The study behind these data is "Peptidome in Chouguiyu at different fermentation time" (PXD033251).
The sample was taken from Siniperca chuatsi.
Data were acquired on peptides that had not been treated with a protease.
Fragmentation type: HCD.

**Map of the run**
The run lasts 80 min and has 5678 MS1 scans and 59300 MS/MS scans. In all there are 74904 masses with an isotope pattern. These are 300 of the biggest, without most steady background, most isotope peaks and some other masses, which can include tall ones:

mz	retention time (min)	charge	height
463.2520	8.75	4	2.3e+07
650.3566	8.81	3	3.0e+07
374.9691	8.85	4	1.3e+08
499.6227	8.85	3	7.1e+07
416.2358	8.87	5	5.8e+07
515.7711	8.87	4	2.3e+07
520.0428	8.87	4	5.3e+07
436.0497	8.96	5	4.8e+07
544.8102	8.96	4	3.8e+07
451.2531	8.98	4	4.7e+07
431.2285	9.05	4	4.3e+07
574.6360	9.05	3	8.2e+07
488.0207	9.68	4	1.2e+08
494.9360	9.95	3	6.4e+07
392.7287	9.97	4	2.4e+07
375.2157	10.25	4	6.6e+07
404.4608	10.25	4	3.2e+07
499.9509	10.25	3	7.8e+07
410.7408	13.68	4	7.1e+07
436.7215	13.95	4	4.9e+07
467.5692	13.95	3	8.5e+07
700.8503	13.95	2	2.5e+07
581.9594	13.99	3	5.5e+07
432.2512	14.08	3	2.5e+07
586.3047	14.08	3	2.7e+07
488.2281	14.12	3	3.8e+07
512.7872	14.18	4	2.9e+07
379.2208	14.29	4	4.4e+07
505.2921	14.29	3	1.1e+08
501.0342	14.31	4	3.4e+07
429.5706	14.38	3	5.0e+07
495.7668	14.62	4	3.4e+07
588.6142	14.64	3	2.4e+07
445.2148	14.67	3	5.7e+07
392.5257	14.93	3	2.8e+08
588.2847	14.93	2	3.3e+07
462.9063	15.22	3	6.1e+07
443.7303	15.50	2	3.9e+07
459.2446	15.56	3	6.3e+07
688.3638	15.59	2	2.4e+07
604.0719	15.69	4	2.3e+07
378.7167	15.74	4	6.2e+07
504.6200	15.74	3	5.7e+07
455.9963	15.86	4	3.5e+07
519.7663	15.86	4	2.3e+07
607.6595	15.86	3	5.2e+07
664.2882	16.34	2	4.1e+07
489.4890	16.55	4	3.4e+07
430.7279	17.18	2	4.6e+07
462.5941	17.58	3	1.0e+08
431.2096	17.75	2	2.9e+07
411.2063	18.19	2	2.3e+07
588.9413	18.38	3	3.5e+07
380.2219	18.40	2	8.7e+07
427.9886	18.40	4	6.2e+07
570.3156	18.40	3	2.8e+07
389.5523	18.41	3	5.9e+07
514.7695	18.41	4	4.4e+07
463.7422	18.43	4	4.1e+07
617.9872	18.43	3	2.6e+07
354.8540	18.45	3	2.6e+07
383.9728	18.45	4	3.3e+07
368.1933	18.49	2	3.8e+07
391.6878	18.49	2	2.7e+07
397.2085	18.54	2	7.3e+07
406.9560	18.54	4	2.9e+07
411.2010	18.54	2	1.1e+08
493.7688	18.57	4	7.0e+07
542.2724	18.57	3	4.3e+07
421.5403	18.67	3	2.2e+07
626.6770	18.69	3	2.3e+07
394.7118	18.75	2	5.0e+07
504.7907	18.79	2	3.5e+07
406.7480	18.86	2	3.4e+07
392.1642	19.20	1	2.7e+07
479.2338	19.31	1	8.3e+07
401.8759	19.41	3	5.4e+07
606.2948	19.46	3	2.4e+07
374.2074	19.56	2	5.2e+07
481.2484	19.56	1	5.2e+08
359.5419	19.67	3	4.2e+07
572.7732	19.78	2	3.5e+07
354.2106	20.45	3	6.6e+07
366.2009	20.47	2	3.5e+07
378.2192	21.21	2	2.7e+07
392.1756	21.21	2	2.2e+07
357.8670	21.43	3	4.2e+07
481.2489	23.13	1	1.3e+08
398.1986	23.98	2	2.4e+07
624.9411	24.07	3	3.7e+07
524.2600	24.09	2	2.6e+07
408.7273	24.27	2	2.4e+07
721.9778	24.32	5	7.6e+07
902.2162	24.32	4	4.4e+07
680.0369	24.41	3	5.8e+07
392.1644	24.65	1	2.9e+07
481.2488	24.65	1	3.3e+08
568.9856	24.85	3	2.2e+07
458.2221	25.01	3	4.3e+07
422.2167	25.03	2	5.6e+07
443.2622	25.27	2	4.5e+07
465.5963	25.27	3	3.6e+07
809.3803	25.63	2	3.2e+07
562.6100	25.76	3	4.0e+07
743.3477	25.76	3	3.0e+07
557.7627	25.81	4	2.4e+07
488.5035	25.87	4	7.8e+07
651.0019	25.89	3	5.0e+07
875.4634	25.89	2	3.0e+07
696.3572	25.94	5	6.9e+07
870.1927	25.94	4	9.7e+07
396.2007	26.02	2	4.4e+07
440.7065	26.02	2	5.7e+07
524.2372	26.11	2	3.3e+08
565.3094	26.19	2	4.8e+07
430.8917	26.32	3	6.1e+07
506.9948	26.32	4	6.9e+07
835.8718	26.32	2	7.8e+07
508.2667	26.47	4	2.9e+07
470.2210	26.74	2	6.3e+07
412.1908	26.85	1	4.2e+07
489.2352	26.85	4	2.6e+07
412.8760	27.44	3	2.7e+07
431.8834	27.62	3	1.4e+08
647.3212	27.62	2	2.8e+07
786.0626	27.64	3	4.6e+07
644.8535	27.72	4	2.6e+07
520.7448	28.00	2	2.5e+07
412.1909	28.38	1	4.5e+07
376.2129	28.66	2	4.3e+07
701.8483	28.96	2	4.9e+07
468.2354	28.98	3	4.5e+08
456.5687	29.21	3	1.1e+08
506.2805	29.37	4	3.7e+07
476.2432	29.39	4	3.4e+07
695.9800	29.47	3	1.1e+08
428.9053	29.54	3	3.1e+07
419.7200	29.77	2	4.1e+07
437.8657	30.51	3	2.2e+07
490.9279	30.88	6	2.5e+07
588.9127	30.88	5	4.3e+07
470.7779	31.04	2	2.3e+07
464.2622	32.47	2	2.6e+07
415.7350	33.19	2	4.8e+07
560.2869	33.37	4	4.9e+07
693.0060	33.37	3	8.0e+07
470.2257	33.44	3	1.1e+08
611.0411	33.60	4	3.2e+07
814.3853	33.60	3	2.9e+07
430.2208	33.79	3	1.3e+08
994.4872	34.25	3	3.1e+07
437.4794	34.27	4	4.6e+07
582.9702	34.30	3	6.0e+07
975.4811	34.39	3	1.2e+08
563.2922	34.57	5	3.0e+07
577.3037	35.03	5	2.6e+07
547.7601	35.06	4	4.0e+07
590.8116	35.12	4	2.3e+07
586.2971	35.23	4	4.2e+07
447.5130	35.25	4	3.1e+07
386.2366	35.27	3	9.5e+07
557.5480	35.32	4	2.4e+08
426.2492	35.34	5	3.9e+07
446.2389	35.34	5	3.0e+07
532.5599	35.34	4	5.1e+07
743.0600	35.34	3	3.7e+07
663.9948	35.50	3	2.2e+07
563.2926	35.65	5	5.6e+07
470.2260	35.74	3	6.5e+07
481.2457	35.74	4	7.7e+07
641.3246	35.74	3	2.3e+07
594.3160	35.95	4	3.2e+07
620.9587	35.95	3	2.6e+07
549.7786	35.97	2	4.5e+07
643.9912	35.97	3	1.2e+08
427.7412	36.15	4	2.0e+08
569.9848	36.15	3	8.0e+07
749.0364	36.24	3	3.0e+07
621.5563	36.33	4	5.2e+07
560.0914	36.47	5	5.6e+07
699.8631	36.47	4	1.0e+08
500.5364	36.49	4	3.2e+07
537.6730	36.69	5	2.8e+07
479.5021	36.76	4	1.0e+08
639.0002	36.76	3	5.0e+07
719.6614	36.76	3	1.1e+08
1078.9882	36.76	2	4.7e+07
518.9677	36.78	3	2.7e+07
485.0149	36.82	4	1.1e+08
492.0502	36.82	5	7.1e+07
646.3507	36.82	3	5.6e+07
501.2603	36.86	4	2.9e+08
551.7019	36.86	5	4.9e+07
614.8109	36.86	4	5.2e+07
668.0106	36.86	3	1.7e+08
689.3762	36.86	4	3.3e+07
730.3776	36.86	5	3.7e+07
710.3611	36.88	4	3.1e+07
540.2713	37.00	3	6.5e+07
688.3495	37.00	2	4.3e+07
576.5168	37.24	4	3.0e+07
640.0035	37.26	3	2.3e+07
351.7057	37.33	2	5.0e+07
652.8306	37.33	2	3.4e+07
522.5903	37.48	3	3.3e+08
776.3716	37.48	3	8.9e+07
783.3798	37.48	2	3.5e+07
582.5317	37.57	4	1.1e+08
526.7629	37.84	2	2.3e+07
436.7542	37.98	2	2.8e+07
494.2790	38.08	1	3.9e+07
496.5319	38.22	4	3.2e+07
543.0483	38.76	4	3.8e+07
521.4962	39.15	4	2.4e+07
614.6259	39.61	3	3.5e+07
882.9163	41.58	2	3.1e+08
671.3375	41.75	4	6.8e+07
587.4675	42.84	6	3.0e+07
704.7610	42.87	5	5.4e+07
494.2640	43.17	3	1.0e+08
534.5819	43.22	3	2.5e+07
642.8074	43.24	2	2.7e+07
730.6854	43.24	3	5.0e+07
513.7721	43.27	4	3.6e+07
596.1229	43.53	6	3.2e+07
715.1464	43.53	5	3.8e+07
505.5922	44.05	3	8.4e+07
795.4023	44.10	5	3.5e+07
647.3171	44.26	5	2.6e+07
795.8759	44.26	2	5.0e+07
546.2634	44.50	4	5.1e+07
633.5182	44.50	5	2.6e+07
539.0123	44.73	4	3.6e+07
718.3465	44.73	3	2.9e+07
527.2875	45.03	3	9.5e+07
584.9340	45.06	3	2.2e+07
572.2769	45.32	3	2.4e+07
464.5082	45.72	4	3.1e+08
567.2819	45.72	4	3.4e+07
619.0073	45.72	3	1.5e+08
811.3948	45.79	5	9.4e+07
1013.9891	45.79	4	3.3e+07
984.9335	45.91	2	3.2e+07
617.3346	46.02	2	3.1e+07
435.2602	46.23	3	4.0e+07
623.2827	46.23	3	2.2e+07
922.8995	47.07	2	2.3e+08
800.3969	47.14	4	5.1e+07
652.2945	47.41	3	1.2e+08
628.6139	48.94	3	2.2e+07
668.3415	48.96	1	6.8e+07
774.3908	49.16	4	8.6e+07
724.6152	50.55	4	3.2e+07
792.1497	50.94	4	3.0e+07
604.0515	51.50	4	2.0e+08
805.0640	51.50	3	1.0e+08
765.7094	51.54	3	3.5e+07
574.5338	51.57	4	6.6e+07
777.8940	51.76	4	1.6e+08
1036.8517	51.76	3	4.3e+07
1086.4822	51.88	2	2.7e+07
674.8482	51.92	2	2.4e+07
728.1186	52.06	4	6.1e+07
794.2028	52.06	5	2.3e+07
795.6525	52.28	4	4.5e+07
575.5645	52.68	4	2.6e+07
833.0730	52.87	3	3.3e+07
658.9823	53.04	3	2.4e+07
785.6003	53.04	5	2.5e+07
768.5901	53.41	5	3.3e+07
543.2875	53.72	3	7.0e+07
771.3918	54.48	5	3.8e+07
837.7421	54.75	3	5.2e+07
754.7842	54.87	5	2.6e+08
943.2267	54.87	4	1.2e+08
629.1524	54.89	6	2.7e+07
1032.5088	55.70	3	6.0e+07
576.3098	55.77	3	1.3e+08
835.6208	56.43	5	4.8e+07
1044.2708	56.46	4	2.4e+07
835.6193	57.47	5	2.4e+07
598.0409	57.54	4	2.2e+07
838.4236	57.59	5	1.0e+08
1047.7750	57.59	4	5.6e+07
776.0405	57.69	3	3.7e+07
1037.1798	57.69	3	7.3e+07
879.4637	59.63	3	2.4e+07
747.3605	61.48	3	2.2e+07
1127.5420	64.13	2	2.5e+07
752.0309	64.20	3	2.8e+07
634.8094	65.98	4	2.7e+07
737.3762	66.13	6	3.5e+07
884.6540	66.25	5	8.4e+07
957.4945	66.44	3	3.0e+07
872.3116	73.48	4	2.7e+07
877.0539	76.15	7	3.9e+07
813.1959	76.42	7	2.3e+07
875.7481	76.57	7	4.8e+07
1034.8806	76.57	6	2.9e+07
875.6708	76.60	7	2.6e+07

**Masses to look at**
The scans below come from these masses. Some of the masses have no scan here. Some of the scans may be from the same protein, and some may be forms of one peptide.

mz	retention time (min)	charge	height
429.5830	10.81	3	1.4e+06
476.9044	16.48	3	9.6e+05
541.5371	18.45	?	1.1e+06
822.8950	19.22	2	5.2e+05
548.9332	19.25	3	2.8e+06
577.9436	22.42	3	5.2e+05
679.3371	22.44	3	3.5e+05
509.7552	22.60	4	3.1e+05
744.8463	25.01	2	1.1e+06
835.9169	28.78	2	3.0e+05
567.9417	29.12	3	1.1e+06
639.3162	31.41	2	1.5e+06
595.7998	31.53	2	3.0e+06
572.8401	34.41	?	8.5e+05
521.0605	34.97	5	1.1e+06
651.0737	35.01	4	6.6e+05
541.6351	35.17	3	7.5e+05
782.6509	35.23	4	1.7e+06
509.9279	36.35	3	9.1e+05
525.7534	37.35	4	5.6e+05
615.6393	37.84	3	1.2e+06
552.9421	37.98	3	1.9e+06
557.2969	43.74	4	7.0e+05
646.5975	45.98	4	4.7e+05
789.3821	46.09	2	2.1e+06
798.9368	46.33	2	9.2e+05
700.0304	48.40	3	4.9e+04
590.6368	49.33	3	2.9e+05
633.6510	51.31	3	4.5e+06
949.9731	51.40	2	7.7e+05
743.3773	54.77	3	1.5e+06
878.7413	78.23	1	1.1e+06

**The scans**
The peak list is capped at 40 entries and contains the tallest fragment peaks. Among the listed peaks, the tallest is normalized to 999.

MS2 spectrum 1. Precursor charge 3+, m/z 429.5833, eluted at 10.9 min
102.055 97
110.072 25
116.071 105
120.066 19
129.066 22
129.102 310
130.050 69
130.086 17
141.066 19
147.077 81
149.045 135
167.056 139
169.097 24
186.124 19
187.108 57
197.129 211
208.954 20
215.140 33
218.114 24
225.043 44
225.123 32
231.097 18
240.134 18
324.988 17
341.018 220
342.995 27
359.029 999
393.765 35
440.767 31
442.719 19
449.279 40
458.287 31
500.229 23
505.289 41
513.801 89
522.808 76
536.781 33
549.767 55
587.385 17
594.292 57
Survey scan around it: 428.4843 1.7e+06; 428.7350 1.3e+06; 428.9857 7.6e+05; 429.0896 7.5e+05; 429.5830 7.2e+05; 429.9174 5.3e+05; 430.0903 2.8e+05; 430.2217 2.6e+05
Candidates:
* ELEEAKKKLAQ (secure)
Labelled peaks: y(1) at 147.077, y(2) at 218.114, y(5) at 587.385, y(7)^2+ at 393.765, y(8)^2+ at 458.287, y(9)^2+ at 522.808, y(1)-H2O at 129.066, y(1)-NH3 at 130.050, y(8)-H2O^2+ at 449.279, y(9)-H2O^2+ at 513.801, b(2)-H2O at 225.123, a(1) at 102.055, a(2) at 215.140

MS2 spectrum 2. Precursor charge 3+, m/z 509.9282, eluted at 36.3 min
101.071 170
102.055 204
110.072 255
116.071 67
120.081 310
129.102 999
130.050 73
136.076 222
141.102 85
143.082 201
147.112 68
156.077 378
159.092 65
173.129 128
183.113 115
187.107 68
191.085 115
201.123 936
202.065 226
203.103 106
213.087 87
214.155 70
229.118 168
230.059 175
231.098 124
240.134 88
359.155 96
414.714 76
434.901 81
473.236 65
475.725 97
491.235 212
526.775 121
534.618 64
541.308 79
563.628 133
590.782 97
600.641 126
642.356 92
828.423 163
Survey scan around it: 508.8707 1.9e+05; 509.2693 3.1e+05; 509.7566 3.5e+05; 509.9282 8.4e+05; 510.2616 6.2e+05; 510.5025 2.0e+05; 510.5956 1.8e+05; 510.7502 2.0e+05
Candidates:
* DLTEQIGETGKSIH (probable)
Labelled peaks: y(1) at 156.077, y(5) at 541.308, y(6) at 642.356, y(8) at 828.423, y(8)^2+ at 414.714, b(2) at 229.118, y(10)-NH3^2+ at 526.775, a(2) at 201.123, internal TEQ at 359.155, Imm-Q at 101.071, Imm-E at 102.055, Imm-H at 110.072

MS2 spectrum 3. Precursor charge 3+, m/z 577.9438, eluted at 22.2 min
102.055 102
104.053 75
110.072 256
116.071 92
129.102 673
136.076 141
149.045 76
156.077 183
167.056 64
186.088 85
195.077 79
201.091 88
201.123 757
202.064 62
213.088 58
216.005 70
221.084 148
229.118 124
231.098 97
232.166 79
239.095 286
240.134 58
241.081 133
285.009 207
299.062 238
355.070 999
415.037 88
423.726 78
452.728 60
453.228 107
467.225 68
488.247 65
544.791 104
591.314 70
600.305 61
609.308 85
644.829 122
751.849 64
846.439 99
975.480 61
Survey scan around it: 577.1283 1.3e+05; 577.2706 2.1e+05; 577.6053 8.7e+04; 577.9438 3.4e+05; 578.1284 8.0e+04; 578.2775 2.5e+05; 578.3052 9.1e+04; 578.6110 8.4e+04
Candidates:
* EEGQAELEGAQKEARS (probable)
Labelled peaks: y(8) at 846.439, y(8)^2+ at 423.726, y(9) at 975.480, y(9)^2+ at 488.247, y(10)^2+ at 544.791, y(11)^2+ at 609.308, y(12)^2+ at 644.829, y(11)-H2O^2+ at 600.305, b(2)-H2O at 241.081, a(1) at 102.055, a(2) at 231.098

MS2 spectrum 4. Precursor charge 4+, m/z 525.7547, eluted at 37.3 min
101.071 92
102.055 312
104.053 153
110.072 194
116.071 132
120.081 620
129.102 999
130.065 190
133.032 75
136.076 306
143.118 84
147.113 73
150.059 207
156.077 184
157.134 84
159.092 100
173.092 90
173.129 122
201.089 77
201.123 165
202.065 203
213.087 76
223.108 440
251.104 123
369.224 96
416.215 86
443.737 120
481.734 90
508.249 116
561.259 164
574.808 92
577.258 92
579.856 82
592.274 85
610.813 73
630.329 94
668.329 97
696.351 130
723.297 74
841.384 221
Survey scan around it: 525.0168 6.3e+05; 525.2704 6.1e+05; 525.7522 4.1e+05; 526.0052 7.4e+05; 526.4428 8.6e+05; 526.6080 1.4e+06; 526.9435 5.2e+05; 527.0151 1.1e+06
Candidates:
* SYEESLDQLETMKRENK (probable)
Labelled peaks: y(1) at 147.113, y(9)^2+ at 574.808, y(11)^2+ at 696.351, b(2) at 251.104, y(1)-H2O at 129.102, y(10)-NH3^2+ at 630.329, a(2) at 223.108, Imm-Q at 101.071, Imm-E at 102.055, Imm-M at 104.053, Imm-Y at 136.076

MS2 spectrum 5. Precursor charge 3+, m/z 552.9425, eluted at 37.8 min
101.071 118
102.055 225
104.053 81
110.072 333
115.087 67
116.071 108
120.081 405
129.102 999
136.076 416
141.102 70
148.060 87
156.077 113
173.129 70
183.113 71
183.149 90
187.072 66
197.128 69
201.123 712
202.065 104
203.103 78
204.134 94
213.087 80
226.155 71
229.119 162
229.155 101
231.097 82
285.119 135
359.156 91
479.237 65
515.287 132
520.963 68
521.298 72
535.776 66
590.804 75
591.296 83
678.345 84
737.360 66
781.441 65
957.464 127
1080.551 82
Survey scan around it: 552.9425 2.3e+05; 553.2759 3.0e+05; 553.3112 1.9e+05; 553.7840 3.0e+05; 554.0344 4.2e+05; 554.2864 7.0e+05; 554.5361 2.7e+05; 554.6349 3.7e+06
Relative to scan 2, this peptide measures about 129.04 Da heavier. The peaks in common include that scan's b(2). Moved by the same mass, divided by the ion's charge: scan 2's y(1) to 285.119 (y(2) here), y(8) to 957.464 (y(9) here), y(8)^2+ to 479.237 (y(9)^2+ here).
Candidates:
* DLTEQIGETGKSIHE (probable)
Labelled peaks: y(1) at 148.060, y(2) at 285.119, y(9) at 957.464, y(9)^2+ at 479.237, y(10)^2+ at 535.776, b(2) at 229.119, y(11)-H2O^2+ at 590.804, y(11)-NH3^2+ at 591.296, b(13)-NH3^2+ at 678.345, a(2) at 201.123, internal TEQ at 359.156, Imm-Q at 101.071, Imm-E at 102.055, Imm-H at 110.072

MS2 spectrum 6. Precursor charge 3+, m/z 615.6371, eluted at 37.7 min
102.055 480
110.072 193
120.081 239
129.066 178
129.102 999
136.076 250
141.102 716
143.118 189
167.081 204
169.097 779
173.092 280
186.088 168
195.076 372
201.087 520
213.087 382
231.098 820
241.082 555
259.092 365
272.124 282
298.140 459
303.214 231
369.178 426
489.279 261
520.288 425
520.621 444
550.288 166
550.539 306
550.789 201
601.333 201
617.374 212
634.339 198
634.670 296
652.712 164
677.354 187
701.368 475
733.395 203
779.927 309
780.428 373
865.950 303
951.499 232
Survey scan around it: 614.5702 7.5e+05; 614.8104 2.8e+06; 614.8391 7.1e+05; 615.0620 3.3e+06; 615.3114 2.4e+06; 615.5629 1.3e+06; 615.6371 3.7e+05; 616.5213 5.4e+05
Candidates:
* EEGQAELEGAQKEARSL (uncertain)
Labelled peaks: y(11)^2+ at 601.333, y(13)^2+ at 701.368, b(2) at 259.092, b(2)-H2O at 241.082, a(1) at 102.055, a(2) at 231.098

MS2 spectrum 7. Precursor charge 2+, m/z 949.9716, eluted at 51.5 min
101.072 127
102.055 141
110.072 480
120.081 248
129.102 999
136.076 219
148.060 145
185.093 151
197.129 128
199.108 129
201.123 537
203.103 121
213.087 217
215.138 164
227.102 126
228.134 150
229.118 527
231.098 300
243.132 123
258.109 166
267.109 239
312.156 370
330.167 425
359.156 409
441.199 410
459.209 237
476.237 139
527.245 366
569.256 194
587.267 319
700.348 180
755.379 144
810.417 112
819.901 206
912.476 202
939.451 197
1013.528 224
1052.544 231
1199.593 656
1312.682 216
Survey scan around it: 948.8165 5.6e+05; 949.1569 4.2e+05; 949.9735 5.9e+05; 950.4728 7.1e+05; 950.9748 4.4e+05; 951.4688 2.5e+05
Compared with scan 5, the neutral mass is about 242.12 Da heavier. Recurring here: that scan's b(2) and y(1). Shifted by that mass: that scan's y(2) to 527.245 (y(4) here), y(9) to 1199.593 (y(11) here).
Candidates:
* DLTEQIGETGKSIHELE (secure)
Labelled peaks: y(1) at 148.060, y(4) at 527.245, y(8) at 912.476, y(9) at 1013.528, y(11) at 1199.593, y(12) at 1312.682, b(2) at 229.118, b(3) at 330.167, b(4) at 459.209, b(5) at 587.267, b(6) at 700.348, b(14)^2+ at 755.379, b(15)^2+ at 819.901, y(2)-H2O at 243.132, b(3)-H2O at 312.156, b(4)-H2O at 441.199, b(5)-H2O at 569.256, a(2) at 201.123, internal LT-H2O at 197.129, internal TE-CO at 203.103, internal TE-H2O at 213.087, internal LT at 215.138, internal TE at 231.098, internal EQ at 258.109, internal HE at 267.109, internal TEQ at 359.156, Imm-Q at 101.072, Imm-E at 102.055, Imm-H at 110.072

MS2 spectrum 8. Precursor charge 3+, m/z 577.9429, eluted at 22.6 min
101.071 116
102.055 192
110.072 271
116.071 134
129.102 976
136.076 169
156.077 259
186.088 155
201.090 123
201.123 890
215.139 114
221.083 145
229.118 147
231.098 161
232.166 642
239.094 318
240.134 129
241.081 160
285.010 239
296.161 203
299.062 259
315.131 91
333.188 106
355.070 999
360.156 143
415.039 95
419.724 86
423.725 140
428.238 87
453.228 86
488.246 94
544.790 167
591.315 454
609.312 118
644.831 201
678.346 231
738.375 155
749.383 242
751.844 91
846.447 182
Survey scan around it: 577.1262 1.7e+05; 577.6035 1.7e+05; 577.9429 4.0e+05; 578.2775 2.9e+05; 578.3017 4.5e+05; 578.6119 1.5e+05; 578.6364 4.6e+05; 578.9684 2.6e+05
Same precursor as scan 3 and at about the same time. Recurring here: scan 3's y(8), y(8)^2+, y(9)^2+, y(10)^2+, y(11)^2+ and y(12)^2+.
Candidates:
* EEGQAELEGAQKEARS (probable)
Labelled peaks: y(3) at 333.188, y(8) at 846.447, y(8)^2+ at 423.725, y(9)^2+ at 488.246, y(10)^2+ at 544.790, y(11)^2+ at 609.312, y(12)^2+ at 644.831, b(2)-H2O at 241.081, a(1) at 102.055, a(2) at 231.098, Imm-Q at 101.071

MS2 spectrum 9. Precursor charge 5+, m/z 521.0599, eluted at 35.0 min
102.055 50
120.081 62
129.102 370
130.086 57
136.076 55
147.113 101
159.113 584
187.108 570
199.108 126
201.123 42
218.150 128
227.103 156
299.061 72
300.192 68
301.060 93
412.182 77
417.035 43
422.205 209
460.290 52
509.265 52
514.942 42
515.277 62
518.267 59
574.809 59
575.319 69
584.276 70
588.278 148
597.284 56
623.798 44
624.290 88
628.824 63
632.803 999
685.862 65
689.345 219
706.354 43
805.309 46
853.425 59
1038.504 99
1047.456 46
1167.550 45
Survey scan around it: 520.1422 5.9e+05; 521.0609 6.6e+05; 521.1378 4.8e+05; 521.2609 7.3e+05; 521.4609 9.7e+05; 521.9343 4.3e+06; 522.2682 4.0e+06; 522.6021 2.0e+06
Candidates:
* KMKNSYEESLDQLETMKRENK (uncertain)
Labelled peaks: y(1) at 147.113, y(8)^2+ at 518.267, y(9)^2+ at 574.809, b(3)^3+ at 130.086, y(1)-H2O at 129.102, y(8)-H2O^2+ at 509.265, b(10)-NH3^2+ at 597.284, Imm-E at 102.055, Imm-Y at 136.076
Looks chimeric with: SVIPEGQFMDNKKA/3 at m/z 521.93, with b(2) at 187.108, y(2) at 218.150, b(3) at 300.192, y(4) at 460.290, y(5) at 575.319, y(6) at 706.354, y(7) at 853.425, y(9) at 1038.504, y(10) at 1167.550

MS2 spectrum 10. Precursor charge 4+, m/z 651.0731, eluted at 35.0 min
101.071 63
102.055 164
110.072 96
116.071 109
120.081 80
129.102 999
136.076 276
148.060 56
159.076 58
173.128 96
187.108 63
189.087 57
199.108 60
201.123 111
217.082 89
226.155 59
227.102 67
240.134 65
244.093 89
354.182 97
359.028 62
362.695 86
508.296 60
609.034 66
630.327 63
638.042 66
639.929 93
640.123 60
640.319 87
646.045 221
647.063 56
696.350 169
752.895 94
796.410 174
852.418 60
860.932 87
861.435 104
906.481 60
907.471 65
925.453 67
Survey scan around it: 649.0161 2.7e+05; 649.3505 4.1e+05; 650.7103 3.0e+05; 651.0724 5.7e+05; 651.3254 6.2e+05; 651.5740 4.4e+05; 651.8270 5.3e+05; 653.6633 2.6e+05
Candidates:
* KMKNSYEESLDQLETMKRENK (probable)
Labelled peaks: y(7) at 906.481, y(11)^2+ at 696.350, y(12)^2+ at 752.895, y(13)^2+ at 796.410, y(14)^2+ at 860.932, y(15)^2+ at 925.453, y(1)-H2O at 129.102, y(10)-NH3^2+ at 630.327, y(14)-NH3^2+ at 852.418, Imm-Q at 101.071, Imm-E at 102.055, Imm-Y at 136.076, y(14)^2+ isotope at 861.435

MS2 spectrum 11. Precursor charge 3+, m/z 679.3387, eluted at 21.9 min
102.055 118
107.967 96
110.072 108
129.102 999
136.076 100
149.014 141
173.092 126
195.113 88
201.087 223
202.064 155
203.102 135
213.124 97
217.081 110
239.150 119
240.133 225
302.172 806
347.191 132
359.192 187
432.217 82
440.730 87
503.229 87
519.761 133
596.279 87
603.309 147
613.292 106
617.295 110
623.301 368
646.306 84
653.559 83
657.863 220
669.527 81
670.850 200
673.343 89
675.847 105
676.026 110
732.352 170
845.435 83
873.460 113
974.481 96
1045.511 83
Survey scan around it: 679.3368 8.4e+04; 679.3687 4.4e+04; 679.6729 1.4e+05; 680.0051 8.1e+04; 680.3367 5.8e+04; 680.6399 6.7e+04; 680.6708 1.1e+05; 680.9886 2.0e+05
Candidates:
* KQKYEEGQAELEGAQKEA (probable)
Labelled peaks: y(3) at 347.191, y(6) at 603.309, y(7) at 732.352, y(8) at 845.435, y(9) at 974.481, y(10) at 1045.511, b(7)^2+ at 432.217, b(10)^2+ at 596.279, y(2)-H2O at 201.087, b(2)-H2O at 239.150, b(2)-NH3 at 240.133, precursor-H2O^3+ at 673.343, Imm-E at 102.055, Imm-Y at 136.076

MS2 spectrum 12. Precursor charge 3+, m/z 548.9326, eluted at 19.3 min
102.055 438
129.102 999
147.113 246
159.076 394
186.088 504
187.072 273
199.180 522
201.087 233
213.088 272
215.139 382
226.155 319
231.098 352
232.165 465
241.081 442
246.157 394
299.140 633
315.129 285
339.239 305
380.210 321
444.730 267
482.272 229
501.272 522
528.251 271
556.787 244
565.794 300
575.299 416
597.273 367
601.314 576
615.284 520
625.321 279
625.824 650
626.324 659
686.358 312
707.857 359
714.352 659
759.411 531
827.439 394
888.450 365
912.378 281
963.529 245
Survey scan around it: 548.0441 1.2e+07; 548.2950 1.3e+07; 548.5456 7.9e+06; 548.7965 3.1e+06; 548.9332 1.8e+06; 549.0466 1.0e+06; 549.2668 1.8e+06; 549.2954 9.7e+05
Relative to scan 8, this peptide measures about 87.03 Da lighter. Moved by the same mass, divided by the ion's charge: scan 8's y(3) to 246.157 (y(2) here), y(8) to 759.411 (y(7) here), y(8)^2+ to 380.210 (y(7)^2+ here), y(9)^2+ to 444.730 (y(8)^2+ here), y(10)^2+ to 501.272 (y(9)^2+ here).
Candidates:
* EEGQAELEGAQKEAR (probable)
Labelled peaks: y(2) at 246.157, y(7) at 759.411, y(7)^2+ at 380.210, y(8) at 888.450, y(8)^2+ at 444.730, y(9)^2+ at 501.272, y(10)^2+ at 565.794, y(11)^2+ at 601.314, y(10)-H2O^2+ at 556.787, b(2)-H2O at 241.081, a(1) at 102.055, a(2) at 231.098, internal EGQ at 315.129

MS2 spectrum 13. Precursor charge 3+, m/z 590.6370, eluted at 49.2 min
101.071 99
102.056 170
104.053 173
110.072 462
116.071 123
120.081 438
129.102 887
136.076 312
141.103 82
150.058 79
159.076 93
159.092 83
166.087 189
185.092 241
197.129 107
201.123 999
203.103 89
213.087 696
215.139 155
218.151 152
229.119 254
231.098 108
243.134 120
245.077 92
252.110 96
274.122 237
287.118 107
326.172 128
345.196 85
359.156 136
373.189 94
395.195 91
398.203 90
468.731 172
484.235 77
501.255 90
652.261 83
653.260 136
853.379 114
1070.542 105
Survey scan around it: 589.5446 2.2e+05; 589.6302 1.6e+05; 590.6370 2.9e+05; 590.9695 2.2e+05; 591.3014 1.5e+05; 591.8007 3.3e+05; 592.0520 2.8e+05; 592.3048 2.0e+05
Against scan 5, the neutral mass is about 113.08 Da heavier. Recurring here: scan 5's b(2). Moved by the same mass: that scan's y(2) to 398.203 (y(3) here), y(9) to 1070.542 (y(10) here).
Candidates:
* DLTEQIGETGKSIHEL (uncertain)
Labelled peaks: y(3) at 398.203, y(10) at 1070.542, b(2) at 229.119, y(2)-H2O at 243.134, a(2) at 201.123, internal TEQ at 359.156, Imm-Q at 101.071, Imm-E at 102.056, Imm-H at 110.072

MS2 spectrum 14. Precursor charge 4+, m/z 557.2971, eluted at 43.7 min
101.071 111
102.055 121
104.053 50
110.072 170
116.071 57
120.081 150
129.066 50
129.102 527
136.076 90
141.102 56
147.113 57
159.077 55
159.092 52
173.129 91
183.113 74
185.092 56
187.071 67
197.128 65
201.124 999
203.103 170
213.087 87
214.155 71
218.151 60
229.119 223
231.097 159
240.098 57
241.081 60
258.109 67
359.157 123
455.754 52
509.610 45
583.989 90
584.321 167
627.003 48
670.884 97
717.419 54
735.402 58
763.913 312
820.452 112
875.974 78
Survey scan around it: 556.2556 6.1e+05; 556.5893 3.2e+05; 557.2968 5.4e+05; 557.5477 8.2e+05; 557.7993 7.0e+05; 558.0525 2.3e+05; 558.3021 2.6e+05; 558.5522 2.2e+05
Compared with scan 5, this peptide measures about 569.35 Da heavier. Shared peaks include scan 5's b(2). Shifted by that mass, divided by the ion's charge: scan 5's y(1) to 717.419 (y(6) here), y(9)^2+ to 763.913 (y(14)^2+ here), y(10)^2+ to 820.452 (y(15)^2+ here).
Candidates:
* DLTEQIGETGKSIHELEKAK (probable)
Labelled peaks: y(1) at 147.113, y(2) at 218.151, y(6) at 717.419, y(12)^2+ at 670.884, y(13)^2+ at 735.402, y(14)^2+ at 763.913, y(14)^3+ at 509.610, y(15)^2+ at 820.452, b(2) at 229.119, y(1)-H2O at 129.102, y(16)-NH3^2+ at 875.974, a(2) at 201.124, internal TG at 159.077, internal GE at 187.071, internal TE-CO at 203.103, internal TE-H2O at 213.087, internal TE at 231.097, internal EQ-H2O at 240.098, internal EQ at 258.109, internal TEQ at 359.157, Imm-Q at 101.071, Imm-E at 102.055, Imm-H at 110.072

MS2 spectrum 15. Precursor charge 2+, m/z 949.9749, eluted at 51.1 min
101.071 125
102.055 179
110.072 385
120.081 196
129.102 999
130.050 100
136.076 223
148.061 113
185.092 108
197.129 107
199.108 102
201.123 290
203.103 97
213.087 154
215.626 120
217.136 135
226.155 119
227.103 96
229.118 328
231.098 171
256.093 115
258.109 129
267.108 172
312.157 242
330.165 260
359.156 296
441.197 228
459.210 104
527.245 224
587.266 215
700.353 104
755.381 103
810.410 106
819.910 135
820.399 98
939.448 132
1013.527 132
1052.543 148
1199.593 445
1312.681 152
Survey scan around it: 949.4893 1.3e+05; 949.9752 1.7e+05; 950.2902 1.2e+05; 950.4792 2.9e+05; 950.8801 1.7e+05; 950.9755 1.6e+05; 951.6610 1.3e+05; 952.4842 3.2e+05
Same precursor as scan 7 and at about the same time. The peaks in common include that scan's b(6), b(14)^2+, b(15)^2+, y(1), y(4), y(9), y(11) and y(12).
Candidates:
* DLTEQIGETGKSIHELE (secure)
Labelled peaks: y(1) at 148.061, y(4) at 527.245, y(9) at 1013.527, y(11) at 1199.593, y(12) at 1312.681, b(2) at 229.118, b(3) at 330.165, b(4) at 459.210, b(5) at 587.266, b(6) at 700.353, b(14)^2+ at 755.381, b(15)^2+ at 819.910, y(1)-H2O at 130.050, b(3)-H2O at 312.157, b(4)-H2O at 441.197, a(2) at 201.123, internal TE-CO at 203.103, internal TE-H2O at 213.087, internal TE at 231.098, internal EQ at 258.109, internal HE at 267.108, internal TEQ at 359.156, Imm-Q at 101.071, Imm-E at 102.055, Imm-H at 110.072

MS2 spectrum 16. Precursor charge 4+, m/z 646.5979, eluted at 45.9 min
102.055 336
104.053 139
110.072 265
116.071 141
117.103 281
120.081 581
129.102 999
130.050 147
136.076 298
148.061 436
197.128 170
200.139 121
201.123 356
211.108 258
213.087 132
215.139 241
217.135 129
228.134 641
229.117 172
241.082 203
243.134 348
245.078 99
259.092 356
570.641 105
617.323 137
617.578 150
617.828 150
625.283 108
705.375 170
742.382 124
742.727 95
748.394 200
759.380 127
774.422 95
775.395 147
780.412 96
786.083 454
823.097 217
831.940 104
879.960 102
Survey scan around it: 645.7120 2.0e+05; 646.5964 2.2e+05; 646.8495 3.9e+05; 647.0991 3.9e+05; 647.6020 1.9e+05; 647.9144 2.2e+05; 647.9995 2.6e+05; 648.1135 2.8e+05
Candidates:
* VQLELNQIKGEVDRKLAEKDEE (probable)
Labelled peaks: y(1) at 148.061, y(13)^2+ at 759.380, y(15)^2+ at 879.960, y(18)^3+ at 705.375, y(19)^3+ at 748.394, y(20)^3+ at 786.083, b(2) at 228.134, y(1)-H2O at 130.050, y(2)-H2O at 259.092, b(2)-NH3 at 211.108, a(2) at 200.139, Imm-E at 102.055

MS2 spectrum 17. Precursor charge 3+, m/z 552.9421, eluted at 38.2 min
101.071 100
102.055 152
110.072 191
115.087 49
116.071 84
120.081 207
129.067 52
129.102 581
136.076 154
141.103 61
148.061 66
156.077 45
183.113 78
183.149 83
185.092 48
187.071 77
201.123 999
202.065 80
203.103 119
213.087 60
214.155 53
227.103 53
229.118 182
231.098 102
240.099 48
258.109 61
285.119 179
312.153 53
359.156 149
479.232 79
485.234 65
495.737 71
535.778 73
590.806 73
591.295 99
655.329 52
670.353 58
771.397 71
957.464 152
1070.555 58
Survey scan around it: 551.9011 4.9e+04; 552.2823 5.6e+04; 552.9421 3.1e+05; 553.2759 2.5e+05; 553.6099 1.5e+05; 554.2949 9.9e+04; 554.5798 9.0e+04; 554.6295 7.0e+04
Same precursor as scan 5 and at about the same time. The peaks in common include that scan's b(2), y(1), y(2), y(9), y(9)^2+ and y(10)^2+.
Candidates:
* DLTEQIGETGKSIHE (secure)
Labelled peaks: y(1) at 148.061, y(2) at 285.119, y(4) at 485.234, y(6) at 670.353, y(7) at 771.397, y(9) at 957.464, y(9)^2+ at 479.232, y(10) at 1070.555, y(10)^2+ at 535.778, b(2) at 229.118, y(11)-H2O^2+ at 590.806, y(11)-NH3^2+ at 591.295, y(12)-H2O^2+ at 655.329, b(3)-H2O at 312.153, a(2) at 201.123, internal GE at 187.071, internal TE-CO at 203.103, internal TE-H2O at 213.087, internal TE at 231.098, internal EQ-H2O at 240.099, internal EQ at 258.109, internal TEQ at 359.156, Imm-Q at 101.071, Imm-E at 102.055, Imm-H at 110.072

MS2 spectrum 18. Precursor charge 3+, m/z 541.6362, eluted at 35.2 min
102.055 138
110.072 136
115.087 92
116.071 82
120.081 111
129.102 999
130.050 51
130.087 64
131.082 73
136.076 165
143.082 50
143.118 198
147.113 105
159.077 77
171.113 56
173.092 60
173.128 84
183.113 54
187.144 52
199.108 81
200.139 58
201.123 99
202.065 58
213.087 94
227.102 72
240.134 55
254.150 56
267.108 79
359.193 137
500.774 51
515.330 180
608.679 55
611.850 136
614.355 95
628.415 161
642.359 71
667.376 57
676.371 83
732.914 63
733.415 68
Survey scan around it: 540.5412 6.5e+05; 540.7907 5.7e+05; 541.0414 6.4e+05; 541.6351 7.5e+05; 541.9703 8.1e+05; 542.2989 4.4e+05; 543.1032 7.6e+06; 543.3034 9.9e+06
Candidates:
* GTLEHEEAKILRVQ (probable)
Labelled peaks: y(4) at 515.330, y(5) at 628.415, y(10)^2+ at 611.850, y(11)^2+ at 676.371, y(12)^2+ at 732.914, b(2) at 159.077, y(1)-NH3 at 130.050, b(3)-H2O at 254.150, a(2) at 131.082, Imm-E at 102.055, Imm-H at 110.072, y(12)^2+ isotope at 733.415

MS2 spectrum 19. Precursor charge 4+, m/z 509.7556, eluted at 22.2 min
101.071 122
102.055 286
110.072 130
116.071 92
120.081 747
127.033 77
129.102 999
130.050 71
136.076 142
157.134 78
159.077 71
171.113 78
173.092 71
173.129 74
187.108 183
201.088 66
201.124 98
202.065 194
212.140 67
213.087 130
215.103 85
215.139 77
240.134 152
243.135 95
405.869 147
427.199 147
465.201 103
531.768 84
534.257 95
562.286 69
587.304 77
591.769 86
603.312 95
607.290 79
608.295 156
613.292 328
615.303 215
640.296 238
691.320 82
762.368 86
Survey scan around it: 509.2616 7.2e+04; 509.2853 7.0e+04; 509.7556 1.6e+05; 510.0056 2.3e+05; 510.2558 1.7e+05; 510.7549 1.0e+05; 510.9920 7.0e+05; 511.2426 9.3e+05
Candidates:
* KQKYEEGQAELEGAQKEA (uncertain)
Labelled peaks: y(6) at 603.312, b(9)^2+ at 531.768, y(2)-H2O at 201.088, y(12)-NH3^2+ at 607.290, b(2)-NH3 at 240.134, b(2)-H2O^2+ at 120.081, Imm-Q at 101.071, Imm-E at 102.055, Imm-Y at 136.076

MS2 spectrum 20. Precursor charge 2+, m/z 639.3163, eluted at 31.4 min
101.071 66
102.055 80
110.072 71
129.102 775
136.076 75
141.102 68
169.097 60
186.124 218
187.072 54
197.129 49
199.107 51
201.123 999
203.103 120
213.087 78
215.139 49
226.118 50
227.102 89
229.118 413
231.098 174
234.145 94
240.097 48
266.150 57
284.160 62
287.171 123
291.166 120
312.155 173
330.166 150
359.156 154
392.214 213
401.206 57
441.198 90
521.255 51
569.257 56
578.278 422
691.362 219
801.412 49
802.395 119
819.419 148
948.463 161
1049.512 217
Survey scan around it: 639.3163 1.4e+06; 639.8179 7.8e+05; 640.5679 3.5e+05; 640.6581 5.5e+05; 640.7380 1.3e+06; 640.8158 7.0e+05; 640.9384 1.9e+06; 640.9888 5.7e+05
Compared with scan 2, this peptide measures about 250.14 Da lighter. Shared peaks include that scan's b(2). Moved by the same mass: scan 2's y(5) to 291.166 (y(3) here), y(6) to 392.214 (y(4) here), y(8) to 578.278 (y(6) here).
Candidates:
* DLTEQIGETGKS (secure)
Labelled peaks: y(2) at 234.145, y(3) at 291.166, y(4) at 392.214, y(5) at 521.255, y(6) at 578.278, y(7) at 691.362, y(8) at 819.419, y(9) at 948.463, y(10) at 1049.512, b(2) at 229.118, b(3) at 330.166, y(8)-H2O at 801.412, y(8)-NH3 at 802.395, y(8)-H2O^2+ at 401.206, b(3)-H2O at 312.155, b(4)-H2O at 441.198, b(5)-H2O at 569.257, a(2) at 201.123, internal GK at 186.124, internal GE at 187.072, internal LT-H2O at 197.129, internal TE-CO at 203.103, internal TE-H2O at 213.087, internal LT at 215.139, internal TE at 231.098, internal TGK at 287.171, internal TEQ at 359.156, Imm-Q at 101.071, Imm-E at 102.055

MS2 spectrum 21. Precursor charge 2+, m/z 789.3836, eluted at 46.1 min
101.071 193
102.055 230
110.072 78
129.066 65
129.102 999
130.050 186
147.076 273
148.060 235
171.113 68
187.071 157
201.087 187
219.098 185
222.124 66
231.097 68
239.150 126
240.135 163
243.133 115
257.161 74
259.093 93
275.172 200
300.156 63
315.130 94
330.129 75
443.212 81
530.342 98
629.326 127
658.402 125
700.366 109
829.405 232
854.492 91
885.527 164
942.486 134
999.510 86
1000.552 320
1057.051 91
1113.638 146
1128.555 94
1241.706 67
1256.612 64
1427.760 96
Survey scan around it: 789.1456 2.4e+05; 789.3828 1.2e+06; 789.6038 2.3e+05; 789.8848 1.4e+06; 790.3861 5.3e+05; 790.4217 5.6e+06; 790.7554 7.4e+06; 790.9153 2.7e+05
Candidates:
* TEKTEIQSALEEAE (uncertain)
Labelled peaks: y(1) at 148.060, y(2) at 219.098, b(2) at 231.097, y(1)-H2O at 130.050, y(2)-H2O at 201.087, y(3)-H2O at 330.129, b(4)-NH3 at 443.212, Imm-Q at 101.071, Imm-E at 102.055

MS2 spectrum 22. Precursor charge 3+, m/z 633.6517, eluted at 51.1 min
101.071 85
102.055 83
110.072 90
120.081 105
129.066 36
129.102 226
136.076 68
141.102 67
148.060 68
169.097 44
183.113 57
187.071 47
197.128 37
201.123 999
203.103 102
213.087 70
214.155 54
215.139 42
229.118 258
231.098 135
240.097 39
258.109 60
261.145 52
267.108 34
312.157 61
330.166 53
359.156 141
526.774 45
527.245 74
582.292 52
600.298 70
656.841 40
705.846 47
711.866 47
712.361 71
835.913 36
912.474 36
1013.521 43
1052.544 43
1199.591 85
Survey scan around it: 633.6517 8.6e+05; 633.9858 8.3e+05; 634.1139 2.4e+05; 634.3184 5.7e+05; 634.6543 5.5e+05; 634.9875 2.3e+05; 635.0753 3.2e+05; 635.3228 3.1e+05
The same neutral mass as scan 15, at another charge and at about the same time. Recurring here: scan 15's b(2), b(3), y(1), y(4), y(9) and y(11).
Candidates:
* DLTEQIGETGKSIHELE (secure)
Labelled peaks: y(1) at 148.060, y(2) at 261.145, y(4) at 527.245, y(8) at 912.474, y(9) at 1013.521, y(11) at 1199.591, y(11)^2+ at 600.298, y(12)^2+ at 656.841, y(15)^2+ at 835.913, b(2) at 229.118, b(3) at 330.166, y(13)-H2O^2+ at 711.866, y(13)-NH3^2+ at 712.361, b(3)-H2O at 312.157, a(2) at 201.123, internal GE at 187.071, internal LT-H2O at 197.128, internal TE-CO at 203.103, internal TE-H2O at 213.087, internal LT at 215.139, internal TE at 231.098, internal EQ-H2O at 240.097, internal EQ at 258.109, internal HE at 267.108, internal TEQ at 359.156, Imm-Q at 101.071, Imm-E at 102.055, Imm-H at 110.072

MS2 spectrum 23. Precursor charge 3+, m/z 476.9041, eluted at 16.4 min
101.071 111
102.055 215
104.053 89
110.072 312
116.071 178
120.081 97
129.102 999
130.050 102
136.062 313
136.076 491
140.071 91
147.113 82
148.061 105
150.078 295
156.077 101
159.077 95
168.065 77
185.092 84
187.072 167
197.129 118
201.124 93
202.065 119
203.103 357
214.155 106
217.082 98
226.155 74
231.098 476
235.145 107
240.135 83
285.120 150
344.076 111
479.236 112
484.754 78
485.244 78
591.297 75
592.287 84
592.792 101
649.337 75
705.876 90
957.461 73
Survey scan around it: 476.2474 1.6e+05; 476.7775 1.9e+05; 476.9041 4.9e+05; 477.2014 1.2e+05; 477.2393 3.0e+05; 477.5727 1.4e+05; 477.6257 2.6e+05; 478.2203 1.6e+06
Compared with scan 17, the neutral mass is about 228.11 Da lighter. Recurring here: scan 17's y(1), y(2), y(9) and y(9)^2+.
Candidates:
* TEQIGETGKSIHE (probable)
Labelled peaks: y(1) at 148.061, y(2) at 285.120, y(9) at 957.461, y(9)^2+ at 479.236, b(2) at 231.098, y(1)-H2O at 130.050, y(11)-NH3^2+ at 591.297, a(2) at 203.103, Imm-Q at 101.071, Imm-E at 102.055, Imm-H at 110.072

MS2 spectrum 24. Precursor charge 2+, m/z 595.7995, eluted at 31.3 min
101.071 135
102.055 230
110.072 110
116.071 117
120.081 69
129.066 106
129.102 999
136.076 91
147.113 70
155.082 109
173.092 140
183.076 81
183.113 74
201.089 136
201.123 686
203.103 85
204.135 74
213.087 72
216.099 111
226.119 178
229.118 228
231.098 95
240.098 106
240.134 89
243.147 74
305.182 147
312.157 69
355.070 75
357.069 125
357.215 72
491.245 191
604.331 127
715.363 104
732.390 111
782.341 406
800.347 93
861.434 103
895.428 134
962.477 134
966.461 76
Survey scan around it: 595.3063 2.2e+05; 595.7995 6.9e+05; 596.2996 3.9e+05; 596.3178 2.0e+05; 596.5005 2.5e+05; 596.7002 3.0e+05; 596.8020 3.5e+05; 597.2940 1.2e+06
Relative to scan 20, this peptide measures about 87.03 Da lighter. The peaks in common include that scan's b(2). Shifted by that mass: that scan's y(2) to 147.113 (y(1) here), y(3) to 204.135 (y(2) here), y(4) to 305.182 (y(3) here), y(6) to 491.245 (y(5) here), y(7) to 604.331 (y(6) here).
Candidates:
* DLTEQIGETGK (secure)
Labelled peaks: y(1) at 147.113, y(2) at 204.135, y(3) at 305.182, y(5) at 491.245, y(6) at 604.331, y(7) at 732.390, y(8) at 861.434, y(9) at 962.477, b(2) at 229.118, y(1)-H2O at 129.102, y(7)-NH3 at 715.363, b(3)-H2O at 312.157, a(2) at 201.123, Imm-Q at 101.071, Imm-E at 102.055

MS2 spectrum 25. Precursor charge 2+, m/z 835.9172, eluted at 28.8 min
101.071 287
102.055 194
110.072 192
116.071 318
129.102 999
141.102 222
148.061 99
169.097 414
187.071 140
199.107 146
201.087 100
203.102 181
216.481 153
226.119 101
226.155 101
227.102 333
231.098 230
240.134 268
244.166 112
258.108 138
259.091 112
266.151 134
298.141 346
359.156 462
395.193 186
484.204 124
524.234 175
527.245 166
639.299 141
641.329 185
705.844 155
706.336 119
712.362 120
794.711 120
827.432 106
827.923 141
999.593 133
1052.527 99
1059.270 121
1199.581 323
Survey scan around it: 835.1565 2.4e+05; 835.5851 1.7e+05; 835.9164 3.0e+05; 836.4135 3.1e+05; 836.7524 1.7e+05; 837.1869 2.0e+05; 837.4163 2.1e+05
Against scan 7, this peptide measures about 228.11 Da lighter. The peaks in common include scan 7's y(1), y(4) and y(11). Moved by the same mass, divided by the ion's charge: that scan's b(4) to 231.098 (b(2) here), b(5) to 359.156 (b(3) here), b(14)^2+ to 641.329 (b(12)^2+ here), b(15)^2+ to 705.844 (b(13)^2+ here).
Candidates:
* TEQIGETGKSIHELE (secure)
Labelled peaks: y(1) at 148.061, y(4) at 527.245, y(11) at 1199.581, b(2) at 231.098, b(3) at 359.156, b(12)^2+ at 641.329, b(13)^2+ at 705.844, y(13)-NH3^2+ at 712.362, a(2) at 203.102, Imm-Q at 101.071, Imm-E at 102.055, Imm-H at 110.072

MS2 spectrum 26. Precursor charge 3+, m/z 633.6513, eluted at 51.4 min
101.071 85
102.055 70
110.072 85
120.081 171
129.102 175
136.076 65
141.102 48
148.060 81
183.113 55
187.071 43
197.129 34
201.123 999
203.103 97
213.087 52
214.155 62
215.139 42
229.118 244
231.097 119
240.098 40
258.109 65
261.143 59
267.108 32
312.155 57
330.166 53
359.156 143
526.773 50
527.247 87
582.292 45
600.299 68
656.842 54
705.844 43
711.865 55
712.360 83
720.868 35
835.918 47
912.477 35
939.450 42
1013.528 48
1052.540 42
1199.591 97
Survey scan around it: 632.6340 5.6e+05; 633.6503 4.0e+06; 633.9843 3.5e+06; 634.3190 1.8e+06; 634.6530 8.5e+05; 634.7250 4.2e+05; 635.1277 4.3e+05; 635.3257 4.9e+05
Same precursor as scan 22 and at about the same time. Shared peaks include scan 22's y(2), y(4), y(8), y(9), y(11), y(11)^2+, y(12)^2+ and y(15)^2+.
Candidates:
* DLTEQIGETGKSIHELE (secure)
Labelled peaks: y(1) at 148.060, y(2) at 261.143, y(4) at 527.247, y(8) at 912.477, y(9) at 1013.528, y(11) at 1199.591, y(11)^2+ at 600.299, y(12)^2+ at 656.842, y(13)^2+ at 720.868, y(15)^2+ at 835.918, b(2) at 229.118, b(3) at 330.166, y(13)-H2O^2+ at 711.865, y(13)-NH3^2+ at 712.360, b(3)-H2O at 312.155, a(2) at 201.123, internal GE at 187.071, internal LT-H2O at 197.129, internal TE-CO at 203.103, internal TE-H2O at 213.087, internal LT at 215.139, internal TE at 231.097, internal EQ-H2O at 240.098, internal EQ at 258.109, internal HE at 267.108, internal TEQ at 359.156, Imm-Q at 101.071, Imm-E at 102.055, Imm-H at 110.072

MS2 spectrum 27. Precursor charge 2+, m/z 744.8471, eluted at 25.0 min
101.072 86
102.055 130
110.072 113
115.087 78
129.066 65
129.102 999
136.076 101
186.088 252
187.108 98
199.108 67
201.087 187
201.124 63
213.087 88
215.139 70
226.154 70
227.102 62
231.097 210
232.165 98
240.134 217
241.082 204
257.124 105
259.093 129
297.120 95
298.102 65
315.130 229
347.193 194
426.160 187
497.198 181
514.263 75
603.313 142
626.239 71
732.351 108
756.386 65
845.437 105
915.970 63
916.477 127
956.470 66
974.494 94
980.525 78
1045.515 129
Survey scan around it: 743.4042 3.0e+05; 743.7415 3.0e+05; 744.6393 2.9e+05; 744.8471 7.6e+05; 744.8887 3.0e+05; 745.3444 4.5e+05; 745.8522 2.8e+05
Relative to scan 11, this peptide measures about 547.31 Da lighter. Shared peaks include scan 11's y(3), y(6), y(7), y(8) and y(10).
Candidates:
* EEGQAELEGAQKEA (secure)
Labelled peaks: y(3) at 347.193, y(6) at 603.313, y(7) at 732.351, y(8) at 845.437, y(10) at 1045.515, b(2) at 259.093, y(2)-H2O at 201.087, y(9)-H2O at 956.470, y(10)-H2O^2+ at 514.263, b(2)-H2O at 241.082, b(3)-H2O at 298.102, b(4)-H2O at 426.160, b(5)-H2O at 497.198, b(6)-H2O at 626.239, a(1) at 102.055, a(2) at 231.097, internal GA at 129.066, internal GQ at 186.088, internal GQA at 257.124, internal EGQ-H2O at 297.120, internal EGQ at 315.130, Imm-Q at 101.072

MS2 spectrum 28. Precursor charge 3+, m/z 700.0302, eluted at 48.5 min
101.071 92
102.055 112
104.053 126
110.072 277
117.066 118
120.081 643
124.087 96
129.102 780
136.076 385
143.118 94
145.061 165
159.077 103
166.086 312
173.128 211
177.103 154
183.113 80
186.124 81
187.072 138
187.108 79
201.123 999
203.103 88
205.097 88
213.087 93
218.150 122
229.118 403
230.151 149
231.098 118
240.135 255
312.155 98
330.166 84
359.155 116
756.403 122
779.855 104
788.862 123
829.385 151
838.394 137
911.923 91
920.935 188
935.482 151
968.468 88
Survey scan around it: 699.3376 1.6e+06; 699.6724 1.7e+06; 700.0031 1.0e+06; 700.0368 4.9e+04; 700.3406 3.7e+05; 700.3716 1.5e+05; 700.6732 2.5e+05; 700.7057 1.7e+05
Against scan 22, this peptide measures about 199.14 Da heavier. Shared peaks include that scan's b(2) and b(3). Moved by the same mass, divided by the ion's charge: scan 22's y(12)^2+ to 756.403 (y(14)^2+ here), y(15)^2+ to 935.482 (y(17)^2+ here).
Candidates:
* DLTEQIGETGKSIHELEKA (uncertain)
Labelled peaks: y(2) at 218.150, y(14)^2+ at 756.403, y(17)^2+ at 935.482, b(2) at 229.118, b(3) at 330.166, b(3)-H2O at 312.155, a(2) at 201.123, internal TEQ at 359.155, Imm-Q at 101.071, Imm-E at 102.055, Imm-H at 110.072

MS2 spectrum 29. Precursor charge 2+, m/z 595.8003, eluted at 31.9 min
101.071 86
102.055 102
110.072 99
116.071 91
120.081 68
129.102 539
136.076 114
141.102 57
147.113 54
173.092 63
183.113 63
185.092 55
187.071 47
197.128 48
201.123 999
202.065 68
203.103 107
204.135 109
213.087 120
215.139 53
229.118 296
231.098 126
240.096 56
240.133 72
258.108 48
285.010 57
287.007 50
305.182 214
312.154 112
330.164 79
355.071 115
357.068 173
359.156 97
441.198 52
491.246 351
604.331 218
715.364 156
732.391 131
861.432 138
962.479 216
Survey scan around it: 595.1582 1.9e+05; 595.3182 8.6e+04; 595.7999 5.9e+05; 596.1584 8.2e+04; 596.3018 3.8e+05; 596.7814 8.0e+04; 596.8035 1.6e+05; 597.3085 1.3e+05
The same precursor as scan 24. The peaks in common include scan 24's y(1), y(2), y(3), y(5), y(6), y(7), y(8) and y(9).
Candidates:
* DLTEQIGETGK (secure)
Labelled peaks: y(1) at 147.113, y(2) at 204.135, y(3) at 305.182, y(5) at 491.246, y(6) at 604.331, y(7) at 732.391, y(8) at 861.432, y(9) at 962.479, b(2) at 229.118, b(3) at 330.164, y(1)-H2O at 129.102, y(7)-NH3 at 715.364, b(3)-H2O at 312.154, b(4)-H2O at 441.198, a(2) at 201.123, internal GE at 187.071, internal LT-H2O at 197.128, internal TE-CO at 203.103, internal TE-H2O at 213.087, internal LT at 215.139, internal TE at 231.098, internal EQ-H2O at 240.096, internal EQ at 258.108, internal TEQ at 359.156, Imm-Q at 101.071, Imm-E at 102.055

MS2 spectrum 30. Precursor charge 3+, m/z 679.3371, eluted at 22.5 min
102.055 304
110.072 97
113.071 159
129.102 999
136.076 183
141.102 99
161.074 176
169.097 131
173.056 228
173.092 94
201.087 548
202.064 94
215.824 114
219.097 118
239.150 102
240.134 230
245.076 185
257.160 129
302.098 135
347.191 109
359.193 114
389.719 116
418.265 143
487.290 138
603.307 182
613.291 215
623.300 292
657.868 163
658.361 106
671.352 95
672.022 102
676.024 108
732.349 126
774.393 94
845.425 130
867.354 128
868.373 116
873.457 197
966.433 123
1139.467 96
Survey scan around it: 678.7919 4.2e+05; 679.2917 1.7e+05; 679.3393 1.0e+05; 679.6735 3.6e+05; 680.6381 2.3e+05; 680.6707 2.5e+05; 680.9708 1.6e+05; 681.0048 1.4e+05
The same precursor as scan 11. Recurring here: that scan's y(3), y(6), y(7) and y(8).
Candidates:
* KQKYEEGQAELEGAQKEA (probable)
Labelled peaks: y(2) at 219.097, y(3) at 347.191, y(6) at 603.307, y(7) at 732.349, y(8) at 845.425, b(2) at 257.160, y(2)-H2O at 201.087, b(2)-H2O at 239.150, b(2)-NH3 at 240.134, Imm-E at 102.055, Imm-Y at 136.076

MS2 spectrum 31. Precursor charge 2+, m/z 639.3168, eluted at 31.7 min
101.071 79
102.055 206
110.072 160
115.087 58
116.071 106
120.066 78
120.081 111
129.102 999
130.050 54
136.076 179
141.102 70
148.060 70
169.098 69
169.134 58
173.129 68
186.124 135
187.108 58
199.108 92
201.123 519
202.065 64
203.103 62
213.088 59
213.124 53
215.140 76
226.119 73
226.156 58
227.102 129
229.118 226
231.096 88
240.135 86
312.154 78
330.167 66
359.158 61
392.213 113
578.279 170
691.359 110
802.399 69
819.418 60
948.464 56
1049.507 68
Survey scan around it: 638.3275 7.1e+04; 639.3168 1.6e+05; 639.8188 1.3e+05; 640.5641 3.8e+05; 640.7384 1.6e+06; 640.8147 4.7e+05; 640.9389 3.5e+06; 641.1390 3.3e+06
Same precursor as scan 20 and at about the same time. Shared peaks include that scan's b(2), b(3), y(4), y(6), y(7), y(8), y(9) and y(10).
Candidates:
* DLTEQIGETGKS (secure)
Labelled peaks: y(4) at 392.213, y(6) at 578.279, y(7) at 691.359, y(8) at 819.418, y(9) at 948.464, y(10) at 1049.507, b(2) at 229.118, b(3) at 330.167, y(8)-NH3 at 802.399, b(3)-H2O at 312.154, a(2) at 201.123, internal TEQ at 359.158, Imm-Q at 101.071, Imm-E at 102.055

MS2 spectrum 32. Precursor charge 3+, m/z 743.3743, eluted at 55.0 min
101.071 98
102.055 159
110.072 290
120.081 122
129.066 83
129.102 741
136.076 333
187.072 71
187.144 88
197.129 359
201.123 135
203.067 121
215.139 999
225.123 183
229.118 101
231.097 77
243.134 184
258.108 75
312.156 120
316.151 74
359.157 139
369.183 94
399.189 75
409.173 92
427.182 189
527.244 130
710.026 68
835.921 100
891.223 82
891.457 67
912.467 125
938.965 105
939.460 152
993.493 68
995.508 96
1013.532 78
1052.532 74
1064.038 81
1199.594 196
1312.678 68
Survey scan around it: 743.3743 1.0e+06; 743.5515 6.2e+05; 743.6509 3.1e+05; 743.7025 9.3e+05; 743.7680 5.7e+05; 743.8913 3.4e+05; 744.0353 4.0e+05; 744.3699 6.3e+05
Compared with scan 15, this peptide measures about 329.17 Da heavier. Shared peaks include that scan's y(4), y(9), y(11) and y(12).
Candidates:
* EISDLTEQIGETGKSIHELE (probable)
Labelled peaks: y(4) at 527.244, y(8) at 912.467, y(9) at 1013.532, y(11) at 1199.594, y(12) at 1312.678, y(15)^2+ at 835.921, y(18)^2+ at 993.493, b(2) at 243.134, y(9)-H2O at 995.508, b(2)-H2O at 225.123, b(3)-H2O at 312.156, b(4)-H2O at 427.182, a(1) at 102.055, a(2) at 215.139, internal GE at 187.072, internal IS at 201.123, internal SD at 203.067, internal DL at 229.118, internal TE at 231.097, internal EQ at 258.108, internal ISD at 316.151, internal TEQ at 359.157, Imm-Q at 101.071, Imm-H at 110.072

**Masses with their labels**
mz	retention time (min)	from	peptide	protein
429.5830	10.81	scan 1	ELEEAKKKLAQ	Fast skeletal muscle myosin heavy chain isoform 3 (G0YU50)
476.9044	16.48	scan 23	TEQIGETGKSIHE	Fast skeletal muscle myosin heavy chain isoform 3 (G0YU50)
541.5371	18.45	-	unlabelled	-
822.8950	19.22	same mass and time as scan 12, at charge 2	EEGQAELEGAQKEAR	Fast skeletal muscle myosin heavy chain isoform 3 (G0YU50)
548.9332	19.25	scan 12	EEGQAELEGAQKEAR	Fast skeletal muscle myosin heavy chain isoform 3 (G0YU50)
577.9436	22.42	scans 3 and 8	EEGQAELEGAQKEARS	Fast skeletal muscle myosin heavy chain isoform 3 (G0YU50)
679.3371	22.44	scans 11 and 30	KQKYEEGQAELEGAQKEA	Fast skeletal muscle myosin heavy chain isoform 3 (G0YU50)
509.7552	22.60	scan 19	KQKYEEGQAELEGAQKEA (uncertain)	Fast skeletal muscle myosin heavy chain isoform 3 (G0YU50), if the peptide is right
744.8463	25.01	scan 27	EEGQAELEGAQKEA	Fast skeletal muscle myosin heavy chain isoform 3 (G0YU50)
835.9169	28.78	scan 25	TEQIGETGKSIHELE	Fast skeletal muscle myosin heavy chain isoform 3 (G0YU50)
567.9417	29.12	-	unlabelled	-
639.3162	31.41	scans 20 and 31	DLTEQIGETGKS	Fast skeletal muscle myosin heavy chain isoform 3 (G0YU50)
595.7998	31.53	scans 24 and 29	DLTEQIGETGK	Fast skeletal muscle myosin heavy chain isoform 3 (G0YU50)
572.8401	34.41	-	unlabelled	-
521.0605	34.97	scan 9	KMKNSYEESLDQLETMKRENK (uncertain)	Fast skeletal muscle myosin heavy chain isoform 3 (G0YU50), if the peptide is right
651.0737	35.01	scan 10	KMKNSYEESLDQLETMKRENK	Fast skeletal muscle myosin heavy chain isoform 3 (G0YU50)
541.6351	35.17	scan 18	GTLEHEEAKILRVQ	Fast skeletal muscle myosin heavy chain isoform 3 (G0YU50)
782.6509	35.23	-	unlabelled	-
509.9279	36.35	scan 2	DLTEQIGETGKSIH	Fast skeletal muscle myosin heavy chain isoform 3 (G0YU50)
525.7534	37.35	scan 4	SYEESLDQLETMKRENK	Fast skeletal muscle myosin heavy chain isoform 3 (G0YU50)
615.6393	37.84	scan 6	EEGQAELEGAQKEARSL (uncertain)	Fast skeletal muscle myosin heavy chain isoform 3 (G0YU50), if the peptide is right
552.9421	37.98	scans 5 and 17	DLTEQIGETGKSIHE	Fast skeletal muscle myosin heavy chain isoform 3 (G0YU50)
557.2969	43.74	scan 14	DLTEQIGETGKSIHELEKAK	Fast skeletal muscle myosin heavy chain isoform 3 (G0YU50)
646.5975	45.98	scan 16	VQLELNQIKGEVDRKLAEKDEE	Fast skeletal muscle myosin heavy chain isoform 3 (G0YU50)
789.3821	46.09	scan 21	TEKTEIQSALEEAE (uncertain)	Fast skeletal muscle myosin heavy chain isoform 3 (G0YU50), if the peptide is right
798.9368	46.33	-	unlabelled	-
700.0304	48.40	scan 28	DLTEQIGETGKSIHELEKA (uncertain)	Fast skeletal muscle myosin heavy chain isoform 3 (G0YU50), if the peptide is right
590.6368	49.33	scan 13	DLTEQIGETGKSIHEL (uncertain)	Fast skeletal muscle myosin heavy chain isoform 3 (G0YU50), if the peptide is right
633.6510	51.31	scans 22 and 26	DLTEQIGETGKSIHELE	Fast skeletal muscle myosin heavy chain isoform 3 (G0YU50)
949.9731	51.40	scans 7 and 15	DLTEQIGETGKSIHELE	Fast skeletal muscle myosin heavy chain isoform 3 (G0YU50)
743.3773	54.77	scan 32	EISDLTEQIGETGKSIHELE	Fast skeletal muscle myosin heavy chain isoform 3 (G0YU50)
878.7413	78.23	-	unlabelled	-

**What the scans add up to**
- Scans 1, 2, 3, 4, 5, 7, 8, 10, 11, 12, 14, 15, 16, 17, 18, 20, 22, 23, 24, 25, 26, 27, 29, 30, 31 and 32: 18 peptides of Fast skeletal muscle myosin heavy chain isoform 3 (G0YU50, Siniperca chuatsi). These scans cover residues 1388-1398, 1460-1479, 1486-1506, 1511-1533 and 1552-1585 of its 1937 residues. Scans 6, 9, 13, 19, 21 and 28 may belong here too.